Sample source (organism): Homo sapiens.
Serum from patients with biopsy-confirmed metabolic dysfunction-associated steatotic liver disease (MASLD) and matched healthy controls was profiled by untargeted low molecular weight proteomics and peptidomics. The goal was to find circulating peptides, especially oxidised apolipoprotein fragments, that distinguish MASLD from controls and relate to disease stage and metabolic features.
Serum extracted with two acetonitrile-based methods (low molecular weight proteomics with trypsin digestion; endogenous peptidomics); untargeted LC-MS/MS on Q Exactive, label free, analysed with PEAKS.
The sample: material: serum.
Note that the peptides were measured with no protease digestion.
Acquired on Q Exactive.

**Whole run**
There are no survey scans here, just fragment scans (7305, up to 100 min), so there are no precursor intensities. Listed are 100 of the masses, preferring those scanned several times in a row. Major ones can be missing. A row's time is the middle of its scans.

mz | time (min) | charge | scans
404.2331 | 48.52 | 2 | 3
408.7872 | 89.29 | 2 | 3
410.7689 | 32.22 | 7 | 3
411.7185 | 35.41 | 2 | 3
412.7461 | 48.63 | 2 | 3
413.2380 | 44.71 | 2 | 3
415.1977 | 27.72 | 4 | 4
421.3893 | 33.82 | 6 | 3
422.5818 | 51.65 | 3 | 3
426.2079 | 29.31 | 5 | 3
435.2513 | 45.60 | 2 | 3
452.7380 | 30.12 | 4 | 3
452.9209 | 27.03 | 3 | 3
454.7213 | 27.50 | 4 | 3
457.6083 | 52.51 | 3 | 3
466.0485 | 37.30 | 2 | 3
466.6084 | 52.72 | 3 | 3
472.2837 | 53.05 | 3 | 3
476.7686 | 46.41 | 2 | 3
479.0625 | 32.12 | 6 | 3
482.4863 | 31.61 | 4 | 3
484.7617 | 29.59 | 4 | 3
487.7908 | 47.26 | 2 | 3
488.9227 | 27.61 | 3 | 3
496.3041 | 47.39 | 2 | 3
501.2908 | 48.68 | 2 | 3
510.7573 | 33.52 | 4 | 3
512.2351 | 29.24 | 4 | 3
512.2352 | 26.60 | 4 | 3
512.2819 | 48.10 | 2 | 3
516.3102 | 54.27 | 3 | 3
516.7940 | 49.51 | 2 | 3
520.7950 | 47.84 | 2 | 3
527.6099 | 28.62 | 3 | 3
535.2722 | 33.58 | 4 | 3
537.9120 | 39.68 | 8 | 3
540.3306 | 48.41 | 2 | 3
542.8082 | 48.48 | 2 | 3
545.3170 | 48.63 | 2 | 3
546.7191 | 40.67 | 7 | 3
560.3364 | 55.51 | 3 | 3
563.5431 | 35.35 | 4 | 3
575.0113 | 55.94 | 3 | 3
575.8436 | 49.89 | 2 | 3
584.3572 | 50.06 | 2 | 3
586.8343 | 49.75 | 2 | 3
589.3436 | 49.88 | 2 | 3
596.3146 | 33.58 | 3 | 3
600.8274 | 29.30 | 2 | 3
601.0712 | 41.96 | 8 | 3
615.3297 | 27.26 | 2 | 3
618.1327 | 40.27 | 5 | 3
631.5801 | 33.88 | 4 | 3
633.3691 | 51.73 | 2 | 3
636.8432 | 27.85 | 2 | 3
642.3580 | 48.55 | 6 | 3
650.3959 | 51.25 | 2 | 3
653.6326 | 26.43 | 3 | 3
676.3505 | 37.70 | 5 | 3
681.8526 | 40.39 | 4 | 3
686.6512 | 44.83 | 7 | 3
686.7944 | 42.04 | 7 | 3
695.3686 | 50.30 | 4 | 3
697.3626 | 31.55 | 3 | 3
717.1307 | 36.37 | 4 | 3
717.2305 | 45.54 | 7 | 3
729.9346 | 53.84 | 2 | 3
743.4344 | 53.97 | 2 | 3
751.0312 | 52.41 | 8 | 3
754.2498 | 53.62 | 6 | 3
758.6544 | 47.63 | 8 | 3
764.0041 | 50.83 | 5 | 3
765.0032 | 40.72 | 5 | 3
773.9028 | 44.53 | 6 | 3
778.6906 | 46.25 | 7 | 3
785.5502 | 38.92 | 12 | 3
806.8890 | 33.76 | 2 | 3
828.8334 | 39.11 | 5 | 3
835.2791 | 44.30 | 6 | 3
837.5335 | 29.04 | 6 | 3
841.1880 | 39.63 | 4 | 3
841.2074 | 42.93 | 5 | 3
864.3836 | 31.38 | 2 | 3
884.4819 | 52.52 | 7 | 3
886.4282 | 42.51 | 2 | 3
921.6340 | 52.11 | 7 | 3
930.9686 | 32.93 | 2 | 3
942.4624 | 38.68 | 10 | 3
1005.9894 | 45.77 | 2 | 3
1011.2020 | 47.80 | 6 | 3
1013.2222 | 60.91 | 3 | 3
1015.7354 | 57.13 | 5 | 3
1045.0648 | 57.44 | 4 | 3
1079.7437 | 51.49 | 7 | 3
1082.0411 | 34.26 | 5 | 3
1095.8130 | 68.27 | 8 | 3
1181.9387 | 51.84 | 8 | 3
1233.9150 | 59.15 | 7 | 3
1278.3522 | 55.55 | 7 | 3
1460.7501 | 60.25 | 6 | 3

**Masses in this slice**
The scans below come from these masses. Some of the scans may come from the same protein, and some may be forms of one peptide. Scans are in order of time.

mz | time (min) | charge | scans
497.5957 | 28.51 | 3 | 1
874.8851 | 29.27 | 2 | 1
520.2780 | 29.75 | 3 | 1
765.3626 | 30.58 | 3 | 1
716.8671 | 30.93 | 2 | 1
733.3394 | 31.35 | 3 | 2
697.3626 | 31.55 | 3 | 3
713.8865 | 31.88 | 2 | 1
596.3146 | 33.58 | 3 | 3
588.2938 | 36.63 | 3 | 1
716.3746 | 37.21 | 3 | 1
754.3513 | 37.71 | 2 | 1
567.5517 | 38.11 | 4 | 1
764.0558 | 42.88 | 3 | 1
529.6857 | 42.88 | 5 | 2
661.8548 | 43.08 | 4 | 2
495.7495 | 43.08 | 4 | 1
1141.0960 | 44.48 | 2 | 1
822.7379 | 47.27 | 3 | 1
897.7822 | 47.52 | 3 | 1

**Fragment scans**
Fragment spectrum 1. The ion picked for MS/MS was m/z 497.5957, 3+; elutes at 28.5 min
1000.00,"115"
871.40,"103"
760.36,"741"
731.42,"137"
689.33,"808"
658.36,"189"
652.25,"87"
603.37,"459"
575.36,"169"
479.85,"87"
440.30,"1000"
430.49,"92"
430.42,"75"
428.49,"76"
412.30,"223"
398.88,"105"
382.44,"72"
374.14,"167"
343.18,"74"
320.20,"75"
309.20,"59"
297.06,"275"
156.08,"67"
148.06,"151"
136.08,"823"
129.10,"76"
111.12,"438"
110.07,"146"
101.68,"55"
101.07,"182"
Labelled peaks: 148.06 [y1 +E] | 689.33 [y7] | 760.36 [y8 +A] | 440.30 [b4] | 603.37 [b5 +Y] | 731.42 [b6 +Q] | 871.40 [y9-NH3] | 412.30 [a4] | 575.36 [a5] | 101.07 [Q immonium] | 136.08 [Y immonium]
Best candidate: RLAVYQAGAREGAE
Reliability: probable
Protein: Apolipoprotein E (APOE, P02649)

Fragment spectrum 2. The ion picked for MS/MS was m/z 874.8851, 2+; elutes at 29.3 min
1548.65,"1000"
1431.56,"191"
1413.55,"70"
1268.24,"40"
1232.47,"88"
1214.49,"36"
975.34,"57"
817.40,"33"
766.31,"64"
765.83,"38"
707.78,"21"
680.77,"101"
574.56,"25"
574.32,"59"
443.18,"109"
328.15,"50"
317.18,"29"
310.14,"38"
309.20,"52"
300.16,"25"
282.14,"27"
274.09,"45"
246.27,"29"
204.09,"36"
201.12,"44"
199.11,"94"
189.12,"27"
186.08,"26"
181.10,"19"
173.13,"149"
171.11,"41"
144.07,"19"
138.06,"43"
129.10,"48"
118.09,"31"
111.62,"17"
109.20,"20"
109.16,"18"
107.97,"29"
Labelled peaks: 118.09 [y1 +V] | 189.12 [y2 +A] | 317.18 [y3 +Q] | 574.32 [y5 +KE] | 817.40 [y7 +NE] | 1548.65 [y13] | 201.12 [b2 +SL] | 171.11 [y2-H2O] | 300.16 [y3-NH3] | 765.83 [y13-H2O^2] | 766.31 [y13-NH3^2] | 707.78 [b12-H2O^2] | 173.13 [a2] | 181.10 [int. PT-H2O] | 199.11 [int. PT] | 310.14 [int. PTE-H2O] | 328.15 [int. PTE] | 443.18 [int. PTED]
Best candidate: SLPTEDC[Carbamidomethyl]ENEKEQAV
Reliability: probable
Protein: Apolipoprotein F (APOF, Q13790)

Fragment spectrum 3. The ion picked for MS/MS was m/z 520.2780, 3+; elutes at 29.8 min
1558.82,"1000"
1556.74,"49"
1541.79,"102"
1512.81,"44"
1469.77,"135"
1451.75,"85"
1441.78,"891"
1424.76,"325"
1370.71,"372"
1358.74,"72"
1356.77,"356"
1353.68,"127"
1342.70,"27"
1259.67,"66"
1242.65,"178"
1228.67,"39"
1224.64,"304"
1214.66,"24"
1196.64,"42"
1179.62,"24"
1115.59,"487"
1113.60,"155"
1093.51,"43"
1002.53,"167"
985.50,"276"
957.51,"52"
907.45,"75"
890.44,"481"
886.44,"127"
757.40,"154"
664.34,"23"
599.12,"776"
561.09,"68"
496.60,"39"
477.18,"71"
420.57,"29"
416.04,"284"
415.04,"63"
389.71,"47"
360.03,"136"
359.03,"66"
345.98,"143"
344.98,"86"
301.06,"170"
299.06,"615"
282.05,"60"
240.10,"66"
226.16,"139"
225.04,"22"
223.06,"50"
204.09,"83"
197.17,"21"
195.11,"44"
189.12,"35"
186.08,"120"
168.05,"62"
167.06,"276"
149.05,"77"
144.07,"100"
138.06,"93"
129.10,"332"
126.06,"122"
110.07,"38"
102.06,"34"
Labelled peaks: 189.12 [y2 +VA] | 757.40 [b6] | 886.44 [b7 +E] | 985.50 [b8 +V] | 1113.60 [b9 +K] | 1242.65 [b10 +E] | 1370.71 [b11 +Q] | 1469.77 [b12 +V] | 1224.64 [b10-H2O] | 1353.68 [b11-NH3] | 957.51 [a8] | 1214.66 [a10] | 1342.70 [a11] | 1441.78 [a12] | 1558.82 [prec] | 102.06 [E immonium]
Best candidate: TRDRLDEVKEQVA
Reliability: probable
Protein: Apolipoprotein E (APOE, P02649)

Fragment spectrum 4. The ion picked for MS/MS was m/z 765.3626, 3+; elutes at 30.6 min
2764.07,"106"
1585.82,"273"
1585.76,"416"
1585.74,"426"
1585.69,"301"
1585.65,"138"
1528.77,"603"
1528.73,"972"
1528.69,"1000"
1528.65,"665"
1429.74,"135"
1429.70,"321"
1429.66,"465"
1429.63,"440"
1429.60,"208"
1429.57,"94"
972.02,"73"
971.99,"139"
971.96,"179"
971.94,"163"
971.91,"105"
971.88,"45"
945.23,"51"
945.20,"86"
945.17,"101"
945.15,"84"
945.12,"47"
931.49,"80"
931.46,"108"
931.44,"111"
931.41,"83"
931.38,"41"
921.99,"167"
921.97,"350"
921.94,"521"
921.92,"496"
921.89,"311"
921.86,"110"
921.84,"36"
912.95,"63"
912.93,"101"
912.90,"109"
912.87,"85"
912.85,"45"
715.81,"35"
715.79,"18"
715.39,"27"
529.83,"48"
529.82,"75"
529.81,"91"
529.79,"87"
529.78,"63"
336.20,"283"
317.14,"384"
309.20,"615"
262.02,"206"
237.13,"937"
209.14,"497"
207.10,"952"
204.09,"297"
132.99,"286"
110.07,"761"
Labelled peaks: 207.10 [y2 +TS] | 237.13 [b2 +HV] | 336.20 [b3 +V] | 1429.66 [b12] | 1528.73 [b13 +V] | 1585.74 [b14 +G] | 317.14 [y3-H2O] | 921.92 [b17-H2O^2] | 971.96 [b18-NH3^2] | 209.14 [a2] | 110.07 [H immonium]
Best candidate: HVVEGNREPTM[Oxidation]YVGSTSVQTS
Reliability: probable
Protein: Complement C1s subcomponent (C1S, P09871)

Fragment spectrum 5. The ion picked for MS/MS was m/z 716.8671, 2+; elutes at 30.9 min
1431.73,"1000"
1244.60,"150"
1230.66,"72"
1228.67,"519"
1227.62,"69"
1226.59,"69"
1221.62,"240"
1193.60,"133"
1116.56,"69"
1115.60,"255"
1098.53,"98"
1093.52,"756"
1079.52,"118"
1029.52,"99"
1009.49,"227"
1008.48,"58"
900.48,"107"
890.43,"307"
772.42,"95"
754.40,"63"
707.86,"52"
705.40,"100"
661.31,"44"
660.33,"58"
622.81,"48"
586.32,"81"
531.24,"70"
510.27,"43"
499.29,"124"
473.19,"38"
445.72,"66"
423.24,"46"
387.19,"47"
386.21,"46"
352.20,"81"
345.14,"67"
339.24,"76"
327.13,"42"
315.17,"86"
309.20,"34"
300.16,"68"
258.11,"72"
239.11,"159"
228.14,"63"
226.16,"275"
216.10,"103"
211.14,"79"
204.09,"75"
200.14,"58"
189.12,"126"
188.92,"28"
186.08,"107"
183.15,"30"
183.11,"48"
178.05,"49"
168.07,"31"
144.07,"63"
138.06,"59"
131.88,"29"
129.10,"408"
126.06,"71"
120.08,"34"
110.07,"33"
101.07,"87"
Labelled peaks: 189.12 [y2 +VA] | 661.31 [y6] | 200.14 [b2 +AK] | 315.17 [b3 +D] | 386.21 [b4 +A] | 499.29 [b5 +L] | 586.32 [b6 +S] | 772.42 [b8 +SV] | 900.48 [b9 +Q] | 1029.52 [b10 +E] | 1116.56 [b11 +S] | 1244.60 [b12 +Q] | 622.81 [b12^2] | 300.16 [y3-NH3] | 387.19 [y4-NH3] | 183.11 [b2-NH3] | 754.40 [b8-H2O] | 1098.53 [b11-H2O] | 1226.59 [b12-H2O] | 707.86 [prec-H2O^2] | 101.07 [Q immonium]
Best candidate: AKDALSSVQESQVA
Reliability: confident
Protein: Apolipoprotein C-III (APOC3, P02656)

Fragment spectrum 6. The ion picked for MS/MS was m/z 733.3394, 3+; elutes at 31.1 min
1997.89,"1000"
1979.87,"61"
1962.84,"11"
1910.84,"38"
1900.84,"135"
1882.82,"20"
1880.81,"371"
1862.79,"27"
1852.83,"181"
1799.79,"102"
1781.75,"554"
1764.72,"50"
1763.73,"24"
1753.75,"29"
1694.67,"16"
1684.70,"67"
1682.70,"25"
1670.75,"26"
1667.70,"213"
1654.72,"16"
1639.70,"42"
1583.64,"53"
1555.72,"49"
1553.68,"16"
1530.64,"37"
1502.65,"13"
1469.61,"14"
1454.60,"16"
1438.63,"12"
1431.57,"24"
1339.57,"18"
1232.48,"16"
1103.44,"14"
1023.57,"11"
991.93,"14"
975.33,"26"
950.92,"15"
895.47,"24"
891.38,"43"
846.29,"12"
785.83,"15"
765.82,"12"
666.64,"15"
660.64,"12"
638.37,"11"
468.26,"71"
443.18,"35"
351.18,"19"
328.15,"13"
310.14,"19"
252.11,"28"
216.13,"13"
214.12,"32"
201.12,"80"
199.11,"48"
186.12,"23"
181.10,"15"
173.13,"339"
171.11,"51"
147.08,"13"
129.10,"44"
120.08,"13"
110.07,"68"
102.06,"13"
Relative to scan 2, this peptide measures about 449.24 Da heavier. Recurring here: scan 2's b2. Moved by the same mass: that scan's y2 to 638.37 (y6 here), y5 to 1023.57 (y9 here), y13 to 1997.89 (y17 here).
Labelled peaks: 468.26 [y4] | 638.37 [y6 +AV] | 895.47 [y8 +EQ] | 1023.57 [y9 +K] | 1555.72 [y13] | 1670.75 [y14 +D] | 1799.79 [y15 +E] | 1900.84 [y16 +T] | 950.92 [y16^2] | 1997.89 [y17 +P] | 666.64 [y17^3] | 201.12 [b2 +SL] | 1882.82 [y16-H2O] | 1979.87 [y17-H2O] | 173.13 [a2] | 171.11 [int. AV] | 181.10 [int. PT-H2O] | 186.12 [int. NV-CO] | 199.11 [int. PT] | 214.12 [int. NV] | 252.11 [int. HN] | 310.14 [int. PTE-H2O] | 328.15 [int. PTE] | 351.18 [int. VHN] | 443.18 [int. PTED] | 102.06 [E immonium] | 110.07 [H immonium]
Best candidate: SLPTEDC[Carbamidomethyl]ENEKEQAVHNVV
Reliability: confident
Protein: Apolipoprotein F (APOF, Q13790)

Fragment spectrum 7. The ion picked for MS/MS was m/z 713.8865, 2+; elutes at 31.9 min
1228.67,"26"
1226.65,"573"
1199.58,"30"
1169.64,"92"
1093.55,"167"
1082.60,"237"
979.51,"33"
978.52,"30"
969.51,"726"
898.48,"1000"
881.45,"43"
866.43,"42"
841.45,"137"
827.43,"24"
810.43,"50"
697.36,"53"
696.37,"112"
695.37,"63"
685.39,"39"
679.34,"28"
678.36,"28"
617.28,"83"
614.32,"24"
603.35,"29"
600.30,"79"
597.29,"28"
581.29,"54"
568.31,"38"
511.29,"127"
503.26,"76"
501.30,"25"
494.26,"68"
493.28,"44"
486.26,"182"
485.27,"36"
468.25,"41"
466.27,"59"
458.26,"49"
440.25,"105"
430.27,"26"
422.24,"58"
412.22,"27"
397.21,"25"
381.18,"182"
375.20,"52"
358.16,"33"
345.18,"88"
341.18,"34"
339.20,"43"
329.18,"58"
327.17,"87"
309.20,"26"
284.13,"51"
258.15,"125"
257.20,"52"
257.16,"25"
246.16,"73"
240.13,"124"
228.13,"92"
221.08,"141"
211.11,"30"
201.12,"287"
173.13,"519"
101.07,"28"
Labelled peaks: 246.16 [y2 +RA] | 375.20 [y3 +E] | 503.26 [y4 +Q] | 841.45 [y7 +QPL] | 898.48 [y8 +G] | 969.51 [y9 +A] | 1082.60 [y10 +L] | 1169.64 [y11 +S] | 1226.65 [y12 +G] | 201.12 [b2 +TV] | 258.15 [b3 +G] | 345.18 [b4 +S] | 458.26 [b5 +L] | 881.45 [y8-NH3] | 240.13 [b3-H2O] | 327.17 [b4-H2O] | 440.25 [b5-H2O] | 511.29 [b6-H2O] | 568.31 [b7-H2O] | 696.37 [b8-H2O] | 173.13 [a2] | 430.27 [a5] | 329.18 [int. GSLA] | 339.20 [int. QPL] | 468.25 [int. PLQE] | 101.07 [Q immonium]
Best candidate: TVGSLAGQPLQERA
Reliability: confident
Protein: Apolipoprotein E (APOE, P02649)

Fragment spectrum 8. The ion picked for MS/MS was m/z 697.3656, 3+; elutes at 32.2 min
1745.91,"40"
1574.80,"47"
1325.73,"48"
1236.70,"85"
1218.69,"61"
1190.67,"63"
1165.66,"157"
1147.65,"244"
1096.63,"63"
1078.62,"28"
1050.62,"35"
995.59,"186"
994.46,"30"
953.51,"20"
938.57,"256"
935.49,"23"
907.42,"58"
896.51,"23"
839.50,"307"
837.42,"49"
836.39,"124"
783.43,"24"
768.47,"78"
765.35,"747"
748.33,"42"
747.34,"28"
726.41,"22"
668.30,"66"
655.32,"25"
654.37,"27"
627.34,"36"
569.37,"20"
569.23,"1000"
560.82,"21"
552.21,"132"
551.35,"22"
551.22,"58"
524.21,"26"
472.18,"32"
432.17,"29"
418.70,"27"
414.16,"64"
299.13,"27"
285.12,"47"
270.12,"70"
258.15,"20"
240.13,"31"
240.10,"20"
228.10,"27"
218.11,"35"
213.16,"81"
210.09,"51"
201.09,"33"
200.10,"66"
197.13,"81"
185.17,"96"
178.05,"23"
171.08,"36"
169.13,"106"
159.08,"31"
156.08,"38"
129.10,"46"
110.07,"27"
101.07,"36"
Labelled peaks: 156.08 [y1 +H] | 270.12 [y2 +N] | 472.18 [y4 +SD] | 569.23 [y5 +P] | 285.12 [y5^2] | 668.30 [y6 +V] | 765.35 [y7 +P] | 836.39 [y8 +A] | 418.70 [y8^2] | 907.42 [y9 +A] | 994.46 [y10 +S] | 213.16 [b2 +LV] | 569.37 [b5 +EKV] | 768.47 [b7 +QA] | 839.50 [b8 +A] | 938.57 [b9 +V] | 995.59 [b10 +G] | 1096.63 [b11 +T] | 1325.73 [b14 +SAA] | 551.22 [y5-H2O] | 552.21 [y5-NH3] | 747.34 [y7-H2O] | 748.33 [y7-NH3] | 551.35 [b5-H2O] | 1078.62 [b11-H2O] | 1165.66 [b12-H2O] | 1236.70 [b13-H2O] | 654.37 [b14-H2O^2] | 185.17 [a2] | 159.08 [int. GT] | 169.13 [int. PV-CO] | 197.13 [int. PV] | 200.10 [int. QA] | 240.13 [int. AAP] | 258.15 [int. EK] | 414.16 [int. PSDN] | 101.07 [Q immonium] | 110.07 [H immonium]
Best candidate: LVEKVQAAVGTSAAPVPSDNH
Reliability: confident
Protein: Apolipoprotein E (APOE, P02649)

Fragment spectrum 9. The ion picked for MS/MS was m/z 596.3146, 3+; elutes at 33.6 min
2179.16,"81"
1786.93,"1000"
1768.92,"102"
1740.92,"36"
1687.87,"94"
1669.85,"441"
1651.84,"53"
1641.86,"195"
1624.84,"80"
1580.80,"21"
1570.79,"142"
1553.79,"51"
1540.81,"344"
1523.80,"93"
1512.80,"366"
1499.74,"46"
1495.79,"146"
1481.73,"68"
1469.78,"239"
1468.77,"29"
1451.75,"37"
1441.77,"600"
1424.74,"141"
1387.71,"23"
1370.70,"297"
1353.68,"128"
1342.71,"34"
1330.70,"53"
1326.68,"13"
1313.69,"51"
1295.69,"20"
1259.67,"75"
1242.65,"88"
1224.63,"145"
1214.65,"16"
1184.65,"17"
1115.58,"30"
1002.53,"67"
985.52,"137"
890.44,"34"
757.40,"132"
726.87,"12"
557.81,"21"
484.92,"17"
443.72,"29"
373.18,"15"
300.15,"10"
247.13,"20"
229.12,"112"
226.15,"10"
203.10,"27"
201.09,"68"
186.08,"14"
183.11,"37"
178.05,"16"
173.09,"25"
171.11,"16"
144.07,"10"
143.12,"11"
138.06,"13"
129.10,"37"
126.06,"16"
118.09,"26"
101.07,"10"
Relative to scan 3, this peptide measures about 228.11 Da heavier. The peaks in common include that scan's b6, b8, b10, b11 and b12.
Labelled peaks: 118.09 [y1 +V] | 247.13 [y2 +E] | 373.18 [b3 +TRD] | 757.40 [b6 +RLD] | 443.72 [b7^2 +E] | 985.52 [b8 +V] | 1242.65 [b10 +KE] | 1370.70 [b11 +Q] | 1469.78 [b12 +V] | 1540.81 [b13 +A] | 1669.85 [b14 +E] | 229.12 [y2-H2O] | 300.15 [y3-H2O] | 1224.63 [b10-H2O] | 1353.68 [b11-NH3] | 1523.80 [b13-NH3] | 1651.84 [b14-H2O] | 1214.65 [a10] | 1342.71 [a11] | 1641.86 [a14] | 1786.93 [prec] | 101.07 [Q immonium]
Best candidate: TRDRLDEVKEQVAEV
Reliability: confident
Protein: Apolipoprotein E (APOE, P02649)

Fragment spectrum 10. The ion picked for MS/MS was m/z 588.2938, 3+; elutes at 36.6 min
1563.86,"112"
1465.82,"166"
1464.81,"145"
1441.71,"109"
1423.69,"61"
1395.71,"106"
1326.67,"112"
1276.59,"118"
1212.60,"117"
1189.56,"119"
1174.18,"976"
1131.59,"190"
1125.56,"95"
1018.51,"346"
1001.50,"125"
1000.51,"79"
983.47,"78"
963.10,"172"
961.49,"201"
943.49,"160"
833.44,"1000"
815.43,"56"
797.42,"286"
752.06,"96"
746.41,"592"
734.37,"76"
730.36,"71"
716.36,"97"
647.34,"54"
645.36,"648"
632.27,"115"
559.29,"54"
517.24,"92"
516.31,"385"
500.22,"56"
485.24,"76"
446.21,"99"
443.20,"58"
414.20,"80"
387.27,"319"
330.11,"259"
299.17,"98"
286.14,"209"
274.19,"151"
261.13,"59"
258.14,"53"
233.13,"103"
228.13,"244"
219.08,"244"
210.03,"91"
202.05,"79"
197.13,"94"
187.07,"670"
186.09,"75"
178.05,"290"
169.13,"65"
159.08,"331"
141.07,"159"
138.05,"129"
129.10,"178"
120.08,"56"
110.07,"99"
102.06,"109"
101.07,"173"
Labelled peaks: 274.19 [y2 +RV] | 387.27 [y3 +L] | 516.31 [y4 +E] | 645.36 [y5 +E] | 746.41 [y6 +T] | 833.44 [y7 +S] | 961.49 [y8 +Q] | 1018.51 [y9 +G] | 1131.59 [y10 +L] | 187.07 [b2 +GE] | 286.14 [b3 +V] | 414.20 [b4 +Q] | 485.24 [b5 +A] | 632.27 [b6 +M[Oxidation]] | 815.43 [y7-H2O] | 943.49 [y8-H2O] | 1000.51 [y9-H2O] | 1001.50 [y9-NH3] | 730.36 [y13-H2O^2] | 159.08 [a2] | 258.14 [a3] | 186.09 [int. GQ] | 219.08 [int. AM[Oxidation]] | 228.13 [int. VQ] | 233.13 [int. M[Oxidation]L-CO] | 261.13 [int. M[Oxidation]L] | 299.17 [int. VQA] | 446.21 [int. VQAM[Oxidation]] | 101.07 [Q immonium] | 102.06 [E immonium]
Best candidate: GEVQAM[Oxidation]LGQSTEELRV
Reliability: confident
Protein: Apolipoprotein E (APOE, P02649)

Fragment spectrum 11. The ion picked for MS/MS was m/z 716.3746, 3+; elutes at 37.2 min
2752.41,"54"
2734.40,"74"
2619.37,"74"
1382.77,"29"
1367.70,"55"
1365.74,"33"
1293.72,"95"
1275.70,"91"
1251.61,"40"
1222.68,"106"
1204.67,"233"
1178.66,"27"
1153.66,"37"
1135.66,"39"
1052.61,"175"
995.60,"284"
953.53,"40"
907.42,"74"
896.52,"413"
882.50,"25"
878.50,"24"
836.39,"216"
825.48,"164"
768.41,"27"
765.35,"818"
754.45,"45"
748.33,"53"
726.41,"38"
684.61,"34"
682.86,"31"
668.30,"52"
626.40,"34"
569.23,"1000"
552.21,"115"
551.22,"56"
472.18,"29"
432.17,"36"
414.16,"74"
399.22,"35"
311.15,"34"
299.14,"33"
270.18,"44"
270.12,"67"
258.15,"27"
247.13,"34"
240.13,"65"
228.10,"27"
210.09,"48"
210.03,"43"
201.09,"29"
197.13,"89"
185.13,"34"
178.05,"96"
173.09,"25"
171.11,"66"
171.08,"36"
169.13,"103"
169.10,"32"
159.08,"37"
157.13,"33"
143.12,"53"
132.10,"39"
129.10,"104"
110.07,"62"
Against scan 8, this peptide measures about 57.03 Da heavier. Shared peaks include scan 8's y2, y4, y5, y6, y7, y8 and y9. Shifted by that mass: that scan's b2 to 270.18 (b3 here), b7 to 825.48 (b8 here), b8 to 896.52 (b9 here), b9 to 995.60 (b10 here), b10 to 1052.61 (b11 here).
Labelled peaks: 270.12 [y2 +NH] | 472.18 [y4 +SD] | 569.23 [y5 +P] | 668.30 [y6 +V] | 765.35 [y7 +P] | 836.39 [y8 +A] | 907.42 [y9 +A] | 171.11 [b2 +GL] | 270.18 [b3 +V] | 399.22 [b4 +E] | 754.45 [b7 +KVQ] | 825.48 [b8 +A] | 896.52 [b9 +A] | 995.60 [b10 +V] | 1052.61 [b11 +G] | 1153.66 [b12 +T] | 1382.77 [b15 +SAA] | 551.22 [y5-H2O] | 552.21 [y5-NH3] | 748.33 [y7-NH3] | 878.50 [b9-H2O] | 1135.66 [b12-H2O] | 1222.68 [b13-H2O] | 1293.72 [b14-H2O] | 1365.74 [b15-NH3] | 143.12 [a2] | 159.08 [int. GT] | 169.10 [int. AP] | 169.13 [int. PV-CO] | 197.13 [int. PV] | 240.13 [int. AAP] | 258.15 [int. EK] | 414.16 [int. PSDN] | 110.07 [H immonium]
Best candidate: GLVEKVQAAVGTSAAPVPSDNH
Reliability: confident
Protein: Apolipoprotein E (APOE, P02649)

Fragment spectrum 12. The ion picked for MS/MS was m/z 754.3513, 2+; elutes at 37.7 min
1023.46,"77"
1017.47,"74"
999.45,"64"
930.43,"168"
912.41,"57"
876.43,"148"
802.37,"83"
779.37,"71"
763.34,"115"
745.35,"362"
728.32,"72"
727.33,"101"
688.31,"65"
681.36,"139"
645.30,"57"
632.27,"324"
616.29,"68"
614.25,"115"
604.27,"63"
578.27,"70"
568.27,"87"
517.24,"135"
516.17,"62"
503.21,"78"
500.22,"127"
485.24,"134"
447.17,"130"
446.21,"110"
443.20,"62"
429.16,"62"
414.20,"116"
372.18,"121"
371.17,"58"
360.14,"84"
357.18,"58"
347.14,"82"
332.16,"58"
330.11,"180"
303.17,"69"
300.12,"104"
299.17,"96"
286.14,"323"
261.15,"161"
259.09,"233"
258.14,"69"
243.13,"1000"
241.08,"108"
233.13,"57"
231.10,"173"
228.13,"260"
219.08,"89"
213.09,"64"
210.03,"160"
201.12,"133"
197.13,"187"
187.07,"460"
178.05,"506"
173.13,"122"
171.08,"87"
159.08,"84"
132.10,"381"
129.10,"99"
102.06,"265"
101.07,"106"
Relative to scan 10, the neutral mass is about 255.17 Da lighter. Shared peaks include scan 10's b2, b3, b4, b5 and b6. Moved by the same mass: scan 10's y3 to 132.10 (y1 here), y4 to 261.15 (y2 here), y7 to 578.27 (y5 here), y9 to 763.34 (y7 here), y10 to 876.43 (y8 here).
Labelled peaks: 132.10 [y1 +L] | 261.15 [y2 +E] | 578.27 [y5 +STE] | 763.34 [y7 +GQ] | 876.43 [y8 +L] | 1023.46 [y9 +M[Oxidation]] | 187.07 [b2 +GE] | 286.14 [b3 +V] | 414.20 [b4 +Q] | 485.24 [b5 +A] | 632.27 [b6 +M[Oxidation]] | 745.35 [b7 +L] | 802.37 [b8 +G] | 930.43 [b9 +Q] | 1017.47 [b10 +S] | 243.13 [y2-H2O] | 372.18 [y3-H2O] | 688.31 [y6-H2O] | 568.27 [b6-CH4SO] | 681.36 [b7-CH4SO] | 727.33 [b7-H2O] | 728.32 [b7-NH3] | 912.41 [b9-H2O] | 999.45 [b10-H2O] | 159.08 [a2] | 258.14 [a3] | 604.27 [a6] | 213.09 [int. TE-H2O] | 219.08 [int. AM[Oxidation]] | 228.13 [int. VQ] | 231.10 [int. TE] | 241.08 [int. EE-H2O] | 259.09 [int. EE] | 299.17 [int. VQA] | 332.16 [int. AM[Oxidation]L] | 347.14 [int. QAM[Oxidation]] | 357.18 [int. EVQ] | 360.14 [int. TEE] | 446.21 [int. VQAM[Oxidation]] | 447.17 [int. STEE] | 101.07 [Q immonium] | 102.06 [E immonium]
Best candidate: GEVQAM[Oxidation]LGQSTEEL
Reliability: confident
Protein: Apolipoprotein E (APOE, P02649)

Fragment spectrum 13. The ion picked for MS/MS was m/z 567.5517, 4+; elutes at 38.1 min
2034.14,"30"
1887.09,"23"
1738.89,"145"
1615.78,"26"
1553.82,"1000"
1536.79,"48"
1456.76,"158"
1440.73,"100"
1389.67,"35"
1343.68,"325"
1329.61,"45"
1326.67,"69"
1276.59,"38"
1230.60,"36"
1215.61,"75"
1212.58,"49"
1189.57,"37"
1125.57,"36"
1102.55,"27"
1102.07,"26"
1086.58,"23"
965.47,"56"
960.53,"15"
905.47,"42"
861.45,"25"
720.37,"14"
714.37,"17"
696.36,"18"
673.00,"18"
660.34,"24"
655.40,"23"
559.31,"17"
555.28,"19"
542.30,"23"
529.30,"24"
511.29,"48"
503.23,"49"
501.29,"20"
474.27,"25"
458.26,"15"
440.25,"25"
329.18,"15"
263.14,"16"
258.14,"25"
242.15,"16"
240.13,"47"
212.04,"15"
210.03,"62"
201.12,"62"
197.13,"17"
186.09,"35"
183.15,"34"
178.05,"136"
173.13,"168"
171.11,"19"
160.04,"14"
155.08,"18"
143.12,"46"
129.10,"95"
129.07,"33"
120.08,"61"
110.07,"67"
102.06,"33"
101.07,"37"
Relative to scan 7, the neutral mass is about 840.42 Da heavier. The peaks in common include that scan's b2, b3 and b5. Shifted by that mass: scan 7's y2 to 1086.58 (y9 here), y3 to 1215.61 (y10 here), y4 to 1343.68 (y11 here), y8 to 1738.89 (y15 here).
Labelled peaks: 474.27 [y4] | 660.34 [y5 +W] | 1086.58 [y9] | 1215.61 [y10 +E] | 1343.68 [y11 +Q] | 1456.76 [y12 +L] | 1553.82 [y13 +P] | 1738.89 [y15 +GQ] | 905.47 [y16^2 +A] | 201.12 [b2 +TV] | 258.14 [b3 +G] | 458.26 [b5 +SL] | 529.30 [b6 +A] | 714.37 [b8 +GQ] | 1536.79 [b15] | 1326.67 [y11-NH3] | 720.37 [y12-NH3^2] | 861.45 [y15-NH3^2] | 240.13 [b3-H2O] | 440.25 [b5-H2O] | 511.29 [b6-H2O] | 696.36 [b8-H2O] | 173.13 [a2] | 129.07 [int. AG] | 186.09 [int. GQ] | 242.15 [int. LQ] | 329.18 [int. GSLA] | 102.06 [E immonium]
Best candidate: TVGSLAGQPLQERAQAWGERL
Reliability: confident
Protein: Apolipoprotein E (APOE, P02649)

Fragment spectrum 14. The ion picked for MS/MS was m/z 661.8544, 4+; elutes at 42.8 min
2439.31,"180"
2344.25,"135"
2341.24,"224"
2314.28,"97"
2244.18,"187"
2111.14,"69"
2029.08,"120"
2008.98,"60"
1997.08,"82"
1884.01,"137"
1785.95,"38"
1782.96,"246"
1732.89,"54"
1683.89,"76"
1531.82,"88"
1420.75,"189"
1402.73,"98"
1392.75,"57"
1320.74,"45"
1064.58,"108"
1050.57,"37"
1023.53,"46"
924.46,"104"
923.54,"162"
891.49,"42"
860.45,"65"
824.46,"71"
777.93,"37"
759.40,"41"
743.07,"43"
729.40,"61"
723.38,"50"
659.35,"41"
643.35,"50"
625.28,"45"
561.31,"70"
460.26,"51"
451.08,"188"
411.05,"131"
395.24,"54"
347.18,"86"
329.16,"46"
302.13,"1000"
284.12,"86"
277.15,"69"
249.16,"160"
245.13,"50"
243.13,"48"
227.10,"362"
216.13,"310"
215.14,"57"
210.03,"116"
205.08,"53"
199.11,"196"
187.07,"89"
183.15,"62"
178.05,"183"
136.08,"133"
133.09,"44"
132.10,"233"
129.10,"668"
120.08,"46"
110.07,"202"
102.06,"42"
Labelled peaks: 205.08 [y2 +EG] | 302.13 [y3 +P] | 216.13 [b2 +SK] | 347.18 [b3 +M] | 460.26 [b4 +L] | 561.31 [b5 +T] | 924.46 [b8 +PEH] | 1023.53 [b9 +V] | 1420.75 [b12 +FIH] | 759.40 [b13^2 +P] | 2244.18 [b19] | 187.07 [y2-H2O] | 284.12 [y3-H2O] | 199.11 [b2-NH3] | 329.16 [b3-H2O] | 1402.73 [b12-H2O] | 1392.75 [a12] | 102.06 [E immonium] | 110.07 [H immonium] | 120.08 [F immonium]
Best candidate: SKMLTPEHVFIHPGWKLLEVPEG
Reliability: confident
Protein: Complement C1s subcomponent (C1S, P09871)

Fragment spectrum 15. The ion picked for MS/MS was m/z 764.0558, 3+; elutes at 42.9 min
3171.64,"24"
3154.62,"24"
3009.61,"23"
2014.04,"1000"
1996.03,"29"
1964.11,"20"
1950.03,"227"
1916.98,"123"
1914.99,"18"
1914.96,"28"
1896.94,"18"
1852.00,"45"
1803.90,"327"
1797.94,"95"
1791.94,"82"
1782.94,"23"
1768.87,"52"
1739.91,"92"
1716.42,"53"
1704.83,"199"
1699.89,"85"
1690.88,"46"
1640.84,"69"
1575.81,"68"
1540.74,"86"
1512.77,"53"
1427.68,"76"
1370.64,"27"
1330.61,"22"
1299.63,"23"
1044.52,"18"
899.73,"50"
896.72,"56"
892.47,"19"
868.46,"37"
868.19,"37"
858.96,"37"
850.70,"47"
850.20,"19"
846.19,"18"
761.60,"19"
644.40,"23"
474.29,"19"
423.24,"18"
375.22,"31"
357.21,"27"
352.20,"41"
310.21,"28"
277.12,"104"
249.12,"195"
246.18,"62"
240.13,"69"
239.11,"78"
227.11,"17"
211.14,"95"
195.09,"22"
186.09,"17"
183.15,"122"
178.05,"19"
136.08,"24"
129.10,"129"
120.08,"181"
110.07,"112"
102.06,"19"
Labelled peaks: 246.18 [y2 +KV] | 375.22 [y3 +E] | 474.29 [y4 +V] | 644.40 [y6 +GL] | 1704.83 [y14] | 1803.90 [y15 +V] | 1916.98 [y16 +L] | 2014.04 [y17 +P] | 277.12 [b2 +FE] | 357.21 [y3-H2O] | 1640.84 [y14-CH4SO] | 1739.91 [y15-CH4SO] | 1950.03 [y17-CH4SO] | 1996.03 [y17-H2O] | 249.12 [a2] | 183.15 [int. PL-CO] | 211.14 [int. PL] | 310.21 [int. PLV] | 102.06 [E immonium] | 120.08 [F immonium]
Best candidate: FEPLVEDM[Oxidation]QRQWAGLVEKV
Reliability: confident
Protein: Apolipoprotein E (APOE, P02649)

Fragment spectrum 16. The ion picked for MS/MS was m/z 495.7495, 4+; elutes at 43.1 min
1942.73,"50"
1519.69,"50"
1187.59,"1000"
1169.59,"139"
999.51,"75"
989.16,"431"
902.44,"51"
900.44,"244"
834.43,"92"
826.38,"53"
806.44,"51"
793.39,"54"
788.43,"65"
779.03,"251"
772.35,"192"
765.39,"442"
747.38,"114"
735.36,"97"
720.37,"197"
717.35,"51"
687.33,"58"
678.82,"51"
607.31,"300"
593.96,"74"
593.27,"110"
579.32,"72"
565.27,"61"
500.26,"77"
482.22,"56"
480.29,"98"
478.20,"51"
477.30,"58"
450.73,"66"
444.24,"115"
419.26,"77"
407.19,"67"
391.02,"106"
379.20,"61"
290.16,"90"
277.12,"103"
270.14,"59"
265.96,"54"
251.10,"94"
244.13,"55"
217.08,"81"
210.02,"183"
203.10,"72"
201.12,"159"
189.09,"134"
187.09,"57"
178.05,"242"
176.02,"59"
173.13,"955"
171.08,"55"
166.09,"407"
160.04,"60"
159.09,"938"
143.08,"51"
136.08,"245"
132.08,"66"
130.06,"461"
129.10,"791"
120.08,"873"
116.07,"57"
Labelled peaks: 166.09 [y1 +F] | 772.35 [y6] | 900.44 [y7 +K] | 450.73 [y7^2] | 999.51 [y8 +V] | 500.26 [y8^2] | 1187.59 [y10 +ST] | 687.33 [y11^2 +W] | 826.38 [y13^2 +DY] | 593.96 [y14^3 +K] | 201.12 [b2 +SL] | 444.24 [b4 +KD] | 607.31 [b5 +Y] | 793.39 [b6 +W] | 277.12 [y2-H2O] | 1169.59 [y10-H2O] | 678.82 [y11-NH3^2] | 834.43 [b14-H2O^2] | 173.13 [a2] | 579.32 [a5] | 765.39 [a6] | 171.08 [int. ST-H2O] | 189.09 [int. ST] | 217.08 [int. SE] | 244.13 [int. KD] | 407.19 [int. KDY] | 593.27 [int. KDYW] | 120.08 [F immonium] | 136.08 [Y immonium] | 159.09 [W immonium]
Best candidate: SLKDYWSTVKDKFSEF
Reliability: confident
Protein: Apolipoprotein C-III (APOC3, P02656)

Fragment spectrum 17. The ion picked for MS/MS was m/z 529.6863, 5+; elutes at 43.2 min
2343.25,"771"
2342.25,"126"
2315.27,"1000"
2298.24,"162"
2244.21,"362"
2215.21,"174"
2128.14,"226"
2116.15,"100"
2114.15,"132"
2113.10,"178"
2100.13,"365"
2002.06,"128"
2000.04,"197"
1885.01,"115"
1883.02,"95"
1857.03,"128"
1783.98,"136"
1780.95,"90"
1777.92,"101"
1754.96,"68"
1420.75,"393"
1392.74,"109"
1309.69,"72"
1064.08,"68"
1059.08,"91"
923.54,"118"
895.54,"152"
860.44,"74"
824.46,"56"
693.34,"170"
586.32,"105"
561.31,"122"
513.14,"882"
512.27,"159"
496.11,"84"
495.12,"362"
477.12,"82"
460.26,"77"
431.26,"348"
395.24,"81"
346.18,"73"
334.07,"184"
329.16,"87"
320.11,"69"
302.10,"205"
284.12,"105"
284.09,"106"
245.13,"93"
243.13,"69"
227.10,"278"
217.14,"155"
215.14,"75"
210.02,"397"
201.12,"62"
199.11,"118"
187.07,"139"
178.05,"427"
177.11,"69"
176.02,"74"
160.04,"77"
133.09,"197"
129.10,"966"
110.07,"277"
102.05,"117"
Same neutral mass as scan 14, at another charge and at about the same time. Recurring here: scan 14's b4, b5, b12 and b19.
Labelled peaks: 2298.24 [y20] | 460.26 [b4] | 561.31 [b5 +T] | 512.27 [b9^2] | 1420.75 [b12 +FIH] | 2002.06 [b17] | 2244.21 [b19 +LE] | 2343.25 [b20 +V] | 187.07 [y2-H2O] | 284.12 [y3-H2O] | 199.11 [b2-NH3] | 329.16 [b3-H2O] | 2315.27 [a20] | 346.18 [int. MLT] | 110.07 [H immonium]
Best candidate: SKMLTPEHVFIHPGWKLLEVPEG
Reliability: probable
Protein: Complement C1s subcomponent (C1S, P09871)

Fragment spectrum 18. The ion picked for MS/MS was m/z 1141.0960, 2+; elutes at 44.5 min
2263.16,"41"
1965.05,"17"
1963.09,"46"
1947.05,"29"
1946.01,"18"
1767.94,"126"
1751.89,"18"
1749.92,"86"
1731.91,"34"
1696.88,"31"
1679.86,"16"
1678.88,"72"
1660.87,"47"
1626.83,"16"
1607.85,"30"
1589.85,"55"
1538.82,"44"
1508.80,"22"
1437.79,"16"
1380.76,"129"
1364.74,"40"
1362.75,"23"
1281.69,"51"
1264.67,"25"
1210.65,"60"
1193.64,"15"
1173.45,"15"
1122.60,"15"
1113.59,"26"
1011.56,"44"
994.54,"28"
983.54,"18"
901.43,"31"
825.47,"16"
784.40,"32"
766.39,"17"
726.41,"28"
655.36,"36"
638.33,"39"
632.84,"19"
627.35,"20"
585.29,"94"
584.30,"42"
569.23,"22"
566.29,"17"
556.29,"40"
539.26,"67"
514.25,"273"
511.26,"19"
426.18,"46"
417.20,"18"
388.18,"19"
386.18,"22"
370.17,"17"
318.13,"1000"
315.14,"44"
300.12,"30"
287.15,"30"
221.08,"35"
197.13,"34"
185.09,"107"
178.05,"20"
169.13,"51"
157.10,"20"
Labelled peaks: 221.08 [y2 +SD] | 318.13 [y3 +P] | 417.20 [y4 +V] | 514.25 [y5 +P] | 585.29 [y6 +A] | 901.43 [y10] | 1626.83 [y17] | 315.14 [b2 +QW] | 386.18 [b3 +A] | 556.29 [b5 +GL] | 655.36 [b6 +V] | 784.40 [b7 +E] | 1011.56 [b9 +KV] | 1210.65 [b11 +QA] | 1281.69 [b12 +A] | 1380.76 [b13 +V] | 1437.79 [b14 +G] | 1538.82 [b15 +T] | 1696.88 [b17 +SA] | 1767.94 [b18 +A] | 300.12 [y3-H2O] | 426.18 [b4-NH3] | 539.26 [b5-NH3] | 638.33 [b6-NH3] | 766.39 [b7-H2O] | 994.54 [b9-NH3] | 1122.60 [b10-NH3] | 1193.64 [b11-NH3] | 1264.67 [b12-NH3] | 632.84 [b12-NH3^2] | 1362.75 [b13-H2O] | 1607.85 [b16-H2O] | 1678.88 [b17-H2O] | 1679.86 [b17-NH3] | 1749.92 [b18-H2O] | 1947.05 [b20-NH3] | 287.15 [a2] | 157.10 [int. VG] | 169.13 [int. PV-CO] | 185.09 [int. PS] | 197.13 [int. PV]
Best candidate: QWAGLVEKVQAAVGTSAAPVPSD
Reliability: confident
Protein: Apolipoprotein E (APOE, P02649)

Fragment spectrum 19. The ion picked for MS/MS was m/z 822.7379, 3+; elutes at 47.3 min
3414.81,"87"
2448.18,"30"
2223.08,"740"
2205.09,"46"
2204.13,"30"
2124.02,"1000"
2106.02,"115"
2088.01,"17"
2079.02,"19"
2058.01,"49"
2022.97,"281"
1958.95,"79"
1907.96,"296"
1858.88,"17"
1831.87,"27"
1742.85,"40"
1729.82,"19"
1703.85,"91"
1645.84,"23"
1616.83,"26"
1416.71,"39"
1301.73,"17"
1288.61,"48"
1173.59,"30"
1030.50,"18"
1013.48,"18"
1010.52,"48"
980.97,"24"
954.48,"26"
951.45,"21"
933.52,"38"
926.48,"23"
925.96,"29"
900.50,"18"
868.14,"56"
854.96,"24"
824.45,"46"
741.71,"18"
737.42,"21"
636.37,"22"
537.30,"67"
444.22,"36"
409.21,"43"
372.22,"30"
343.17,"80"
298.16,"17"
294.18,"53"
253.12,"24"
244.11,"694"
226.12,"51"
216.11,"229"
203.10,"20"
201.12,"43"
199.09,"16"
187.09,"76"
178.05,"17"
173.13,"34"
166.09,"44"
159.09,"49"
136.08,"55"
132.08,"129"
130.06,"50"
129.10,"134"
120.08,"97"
Labelled peaks: 166.09 [y1 +F] | 294.18 [y2 +K] | 409.21 [y3 +D] | 537.30 [y4 +K] | 636.37 [y5 +V] | 737.42 [y6 +T] | 824.45 [y7 +S] | 1010.52 [y8 +W] | 1173.59 [y9 +Y] | 1288.61 [y10 +D] | 1416.71 [y11 +K] | 1616.83 [y13 +SL] | 1703.85 [y14 +S] | 925.96 [y15^2 +F] | 1907.96 [y16 +G] | 954.48 [y16^2] | 2022.97 [y17 +D] | 2124.02 [y18 +T] | 2223.08 [y19 +V] | 741.71 [y19^3] | 244.11 [b2 +GW] | 343.17 [b3 +V] | 444.22 [b4 +T] | 2058.01 [b18] | 2106.02 [y18-H2O] | 2205.09 [y19-H2O] | 216.11 [a2] | 173.13 [int. VT-CO] | 201.12 [int. VT] | 372.22 [int. KDK] | 120.08 [F immonium] | 136.08 [Y immonium] | 159.09 [W immonium]
Best candidate: GWVTDGFSSLKDYWSTVKDKF
Reliability: confident
Protein: Apolipoprotein C-III (APOC3, P02656)

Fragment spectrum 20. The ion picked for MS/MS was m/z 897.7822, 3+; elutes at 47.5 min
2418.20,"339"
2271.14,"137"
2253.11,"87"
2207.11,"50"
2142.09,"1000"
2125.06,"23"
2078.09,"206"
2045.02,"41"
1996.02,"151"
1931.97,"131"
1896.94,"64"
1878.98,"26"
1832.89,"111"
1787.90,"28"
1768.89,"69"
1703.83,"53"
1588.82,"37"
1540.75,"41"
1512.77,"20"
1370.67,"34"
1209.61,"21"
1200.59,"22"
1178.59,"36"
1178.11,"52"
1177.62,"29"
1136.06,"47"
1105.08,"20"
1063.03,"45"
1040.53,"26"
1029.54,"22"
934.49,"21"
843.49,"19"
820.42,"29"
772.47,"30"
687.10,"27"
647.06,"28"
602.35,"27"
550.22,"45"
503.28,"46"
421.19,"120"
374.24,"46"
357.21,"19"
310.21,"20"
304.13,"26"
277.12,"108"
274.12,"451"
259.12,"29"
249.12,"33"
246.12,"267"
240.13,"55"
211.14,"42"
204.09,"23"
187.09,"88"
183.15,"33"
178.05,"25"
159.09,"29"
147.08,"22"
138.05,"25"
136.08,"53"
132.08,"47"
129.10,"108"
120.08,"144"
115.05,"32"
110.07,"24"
Labelled peaks: 147.08 [y1 +Q] | 374.24 [y3 +KV] | 503.28 [y4 +E] | 602.35 [y5 +V] | 843.49 [y8 +AGL] | 1588.82 [y13] | 1703.83 [y14 +D] | 1832.89 [y15 +E] | 1931.97 [y16 +V] | 2045.02 [y17 +L] | 2142.09 [y18 +P] | 2271.14 [y19 +E] | 1136.06 [y19^2] | 2418.20 [y20 +F] | 1209.61 [y20^2] | 274.12 [b2 +SW] | 421.19 [b3 +F] | 550.22 [b4 +E] | 357.21 [y3-NH3] | 1768.89 [y15-CH4SO] | 2078.09 [y18-CH4SO] | 2125.06 [y18-NH3] | 1063.03 [y18-NH3^2] | 2253.11 [y19-H2O] | 1200.59 [y20-H2O^2] | 246.12 [a2] | 183.15 [int. PL-CO] | 211.14 [int. PL] | 249.12 [int. FE-CO] | 277.12 [int. FE] | 310.21 [int. PLV] | 120.08 [F immonium] | 159.09 [W immonium]
Best candidate: SWFEPLVEDM[Oxidation]QRQWAGLVEKVQ
Reliability: confident
Protein: Apolipoprotein E (APOE, P02649)

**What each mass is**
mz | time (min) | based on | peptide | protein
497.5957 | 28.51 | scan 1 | RLAVYQAGAREGAE | APOE
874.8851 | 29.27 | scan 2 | SLPTEDC[Carbamidomethyl]ENEKEQAV | APOF
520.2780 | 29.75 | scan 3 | TRDRLDEVKEQVA | APOE
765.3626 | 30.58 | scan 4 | HVVEGNREPTM[Oxidation]YVGSTSVQTS | C1S
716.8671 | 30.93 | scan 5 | AKDALSSVQESQVA | APOC3
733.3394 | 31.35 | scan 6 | SLPTEDC[Carbamidomethyl]ENEKEQAVHNVV | APOF
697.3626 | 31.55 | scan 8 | LVEKVQAAVGTSAAPVPSDNH | APOE
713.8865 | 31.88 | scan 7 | TVGSLAGQPLQERA | APOE
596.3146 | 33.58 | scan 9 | TRDRLDEVKEQVAEV | APOE
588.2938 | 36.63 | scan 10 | GEVQAM[Oxidation]LGQSTEELRV | APOE
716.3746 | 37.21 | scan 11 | GLVEKVQAAVGTSAAPVPSDNH | APOE
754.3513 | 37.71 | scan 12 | GEVQAM[Oxidation]LGQSTEEL | APOE
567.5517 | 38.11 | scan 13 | TVGSLAGQPLQERAQAWGERL | APOE
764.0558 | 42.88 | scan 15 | FEPLVEDM[Oxidation]QRQWAGLVEKV | APOE
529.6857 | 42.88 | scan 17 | SKMLTPEHVFIHPGWKLLEVPEG | C1S
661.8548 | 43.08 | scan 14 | SKMLTPEHVFIHPGWKLLEVPEG | C1S
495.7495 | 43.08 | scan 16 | SLKDYWSTVKDKFSEF | APOC3
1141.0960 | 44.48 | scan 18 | QWAGLVEKVQAAVGTSAAPVPSD | APOE
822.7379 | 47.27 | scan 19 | GWVTDGFSSLKDYWSTVKDKF | APOC3
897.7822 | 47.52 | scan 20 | SWFEPLVEDM[Oxidation]QRQWAGLVEKVQ | APOE

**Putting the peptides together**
- Scans 1, 3, 7, 8, 9, 10, 11, 12, 13, 15, 18 and 20: 12 peptides of Apolipoprotein E (APOE, P02649). These scans cover residues 138-153, 176-189, 212-232, 243-257 and 281-317 of its 317 residues.
- Scans 2 and 6: 2 peptides of Apolipoprotein F (APOF, Q13790). These scans cover residues 165-183 of its 326 residues.
- Scans 4, 14 and 17: 2 peptides of Complement C1s subcomponent (C1S, P09871). These scans cover residues 475-495 and 500-522 of its 688 residues.
- Scans 5, 16 and 19: 3 peptides of Apolipoprotein C-III (APOC3, P02656). These scans cover residues 43-56 and 61-84 of its 99 residues.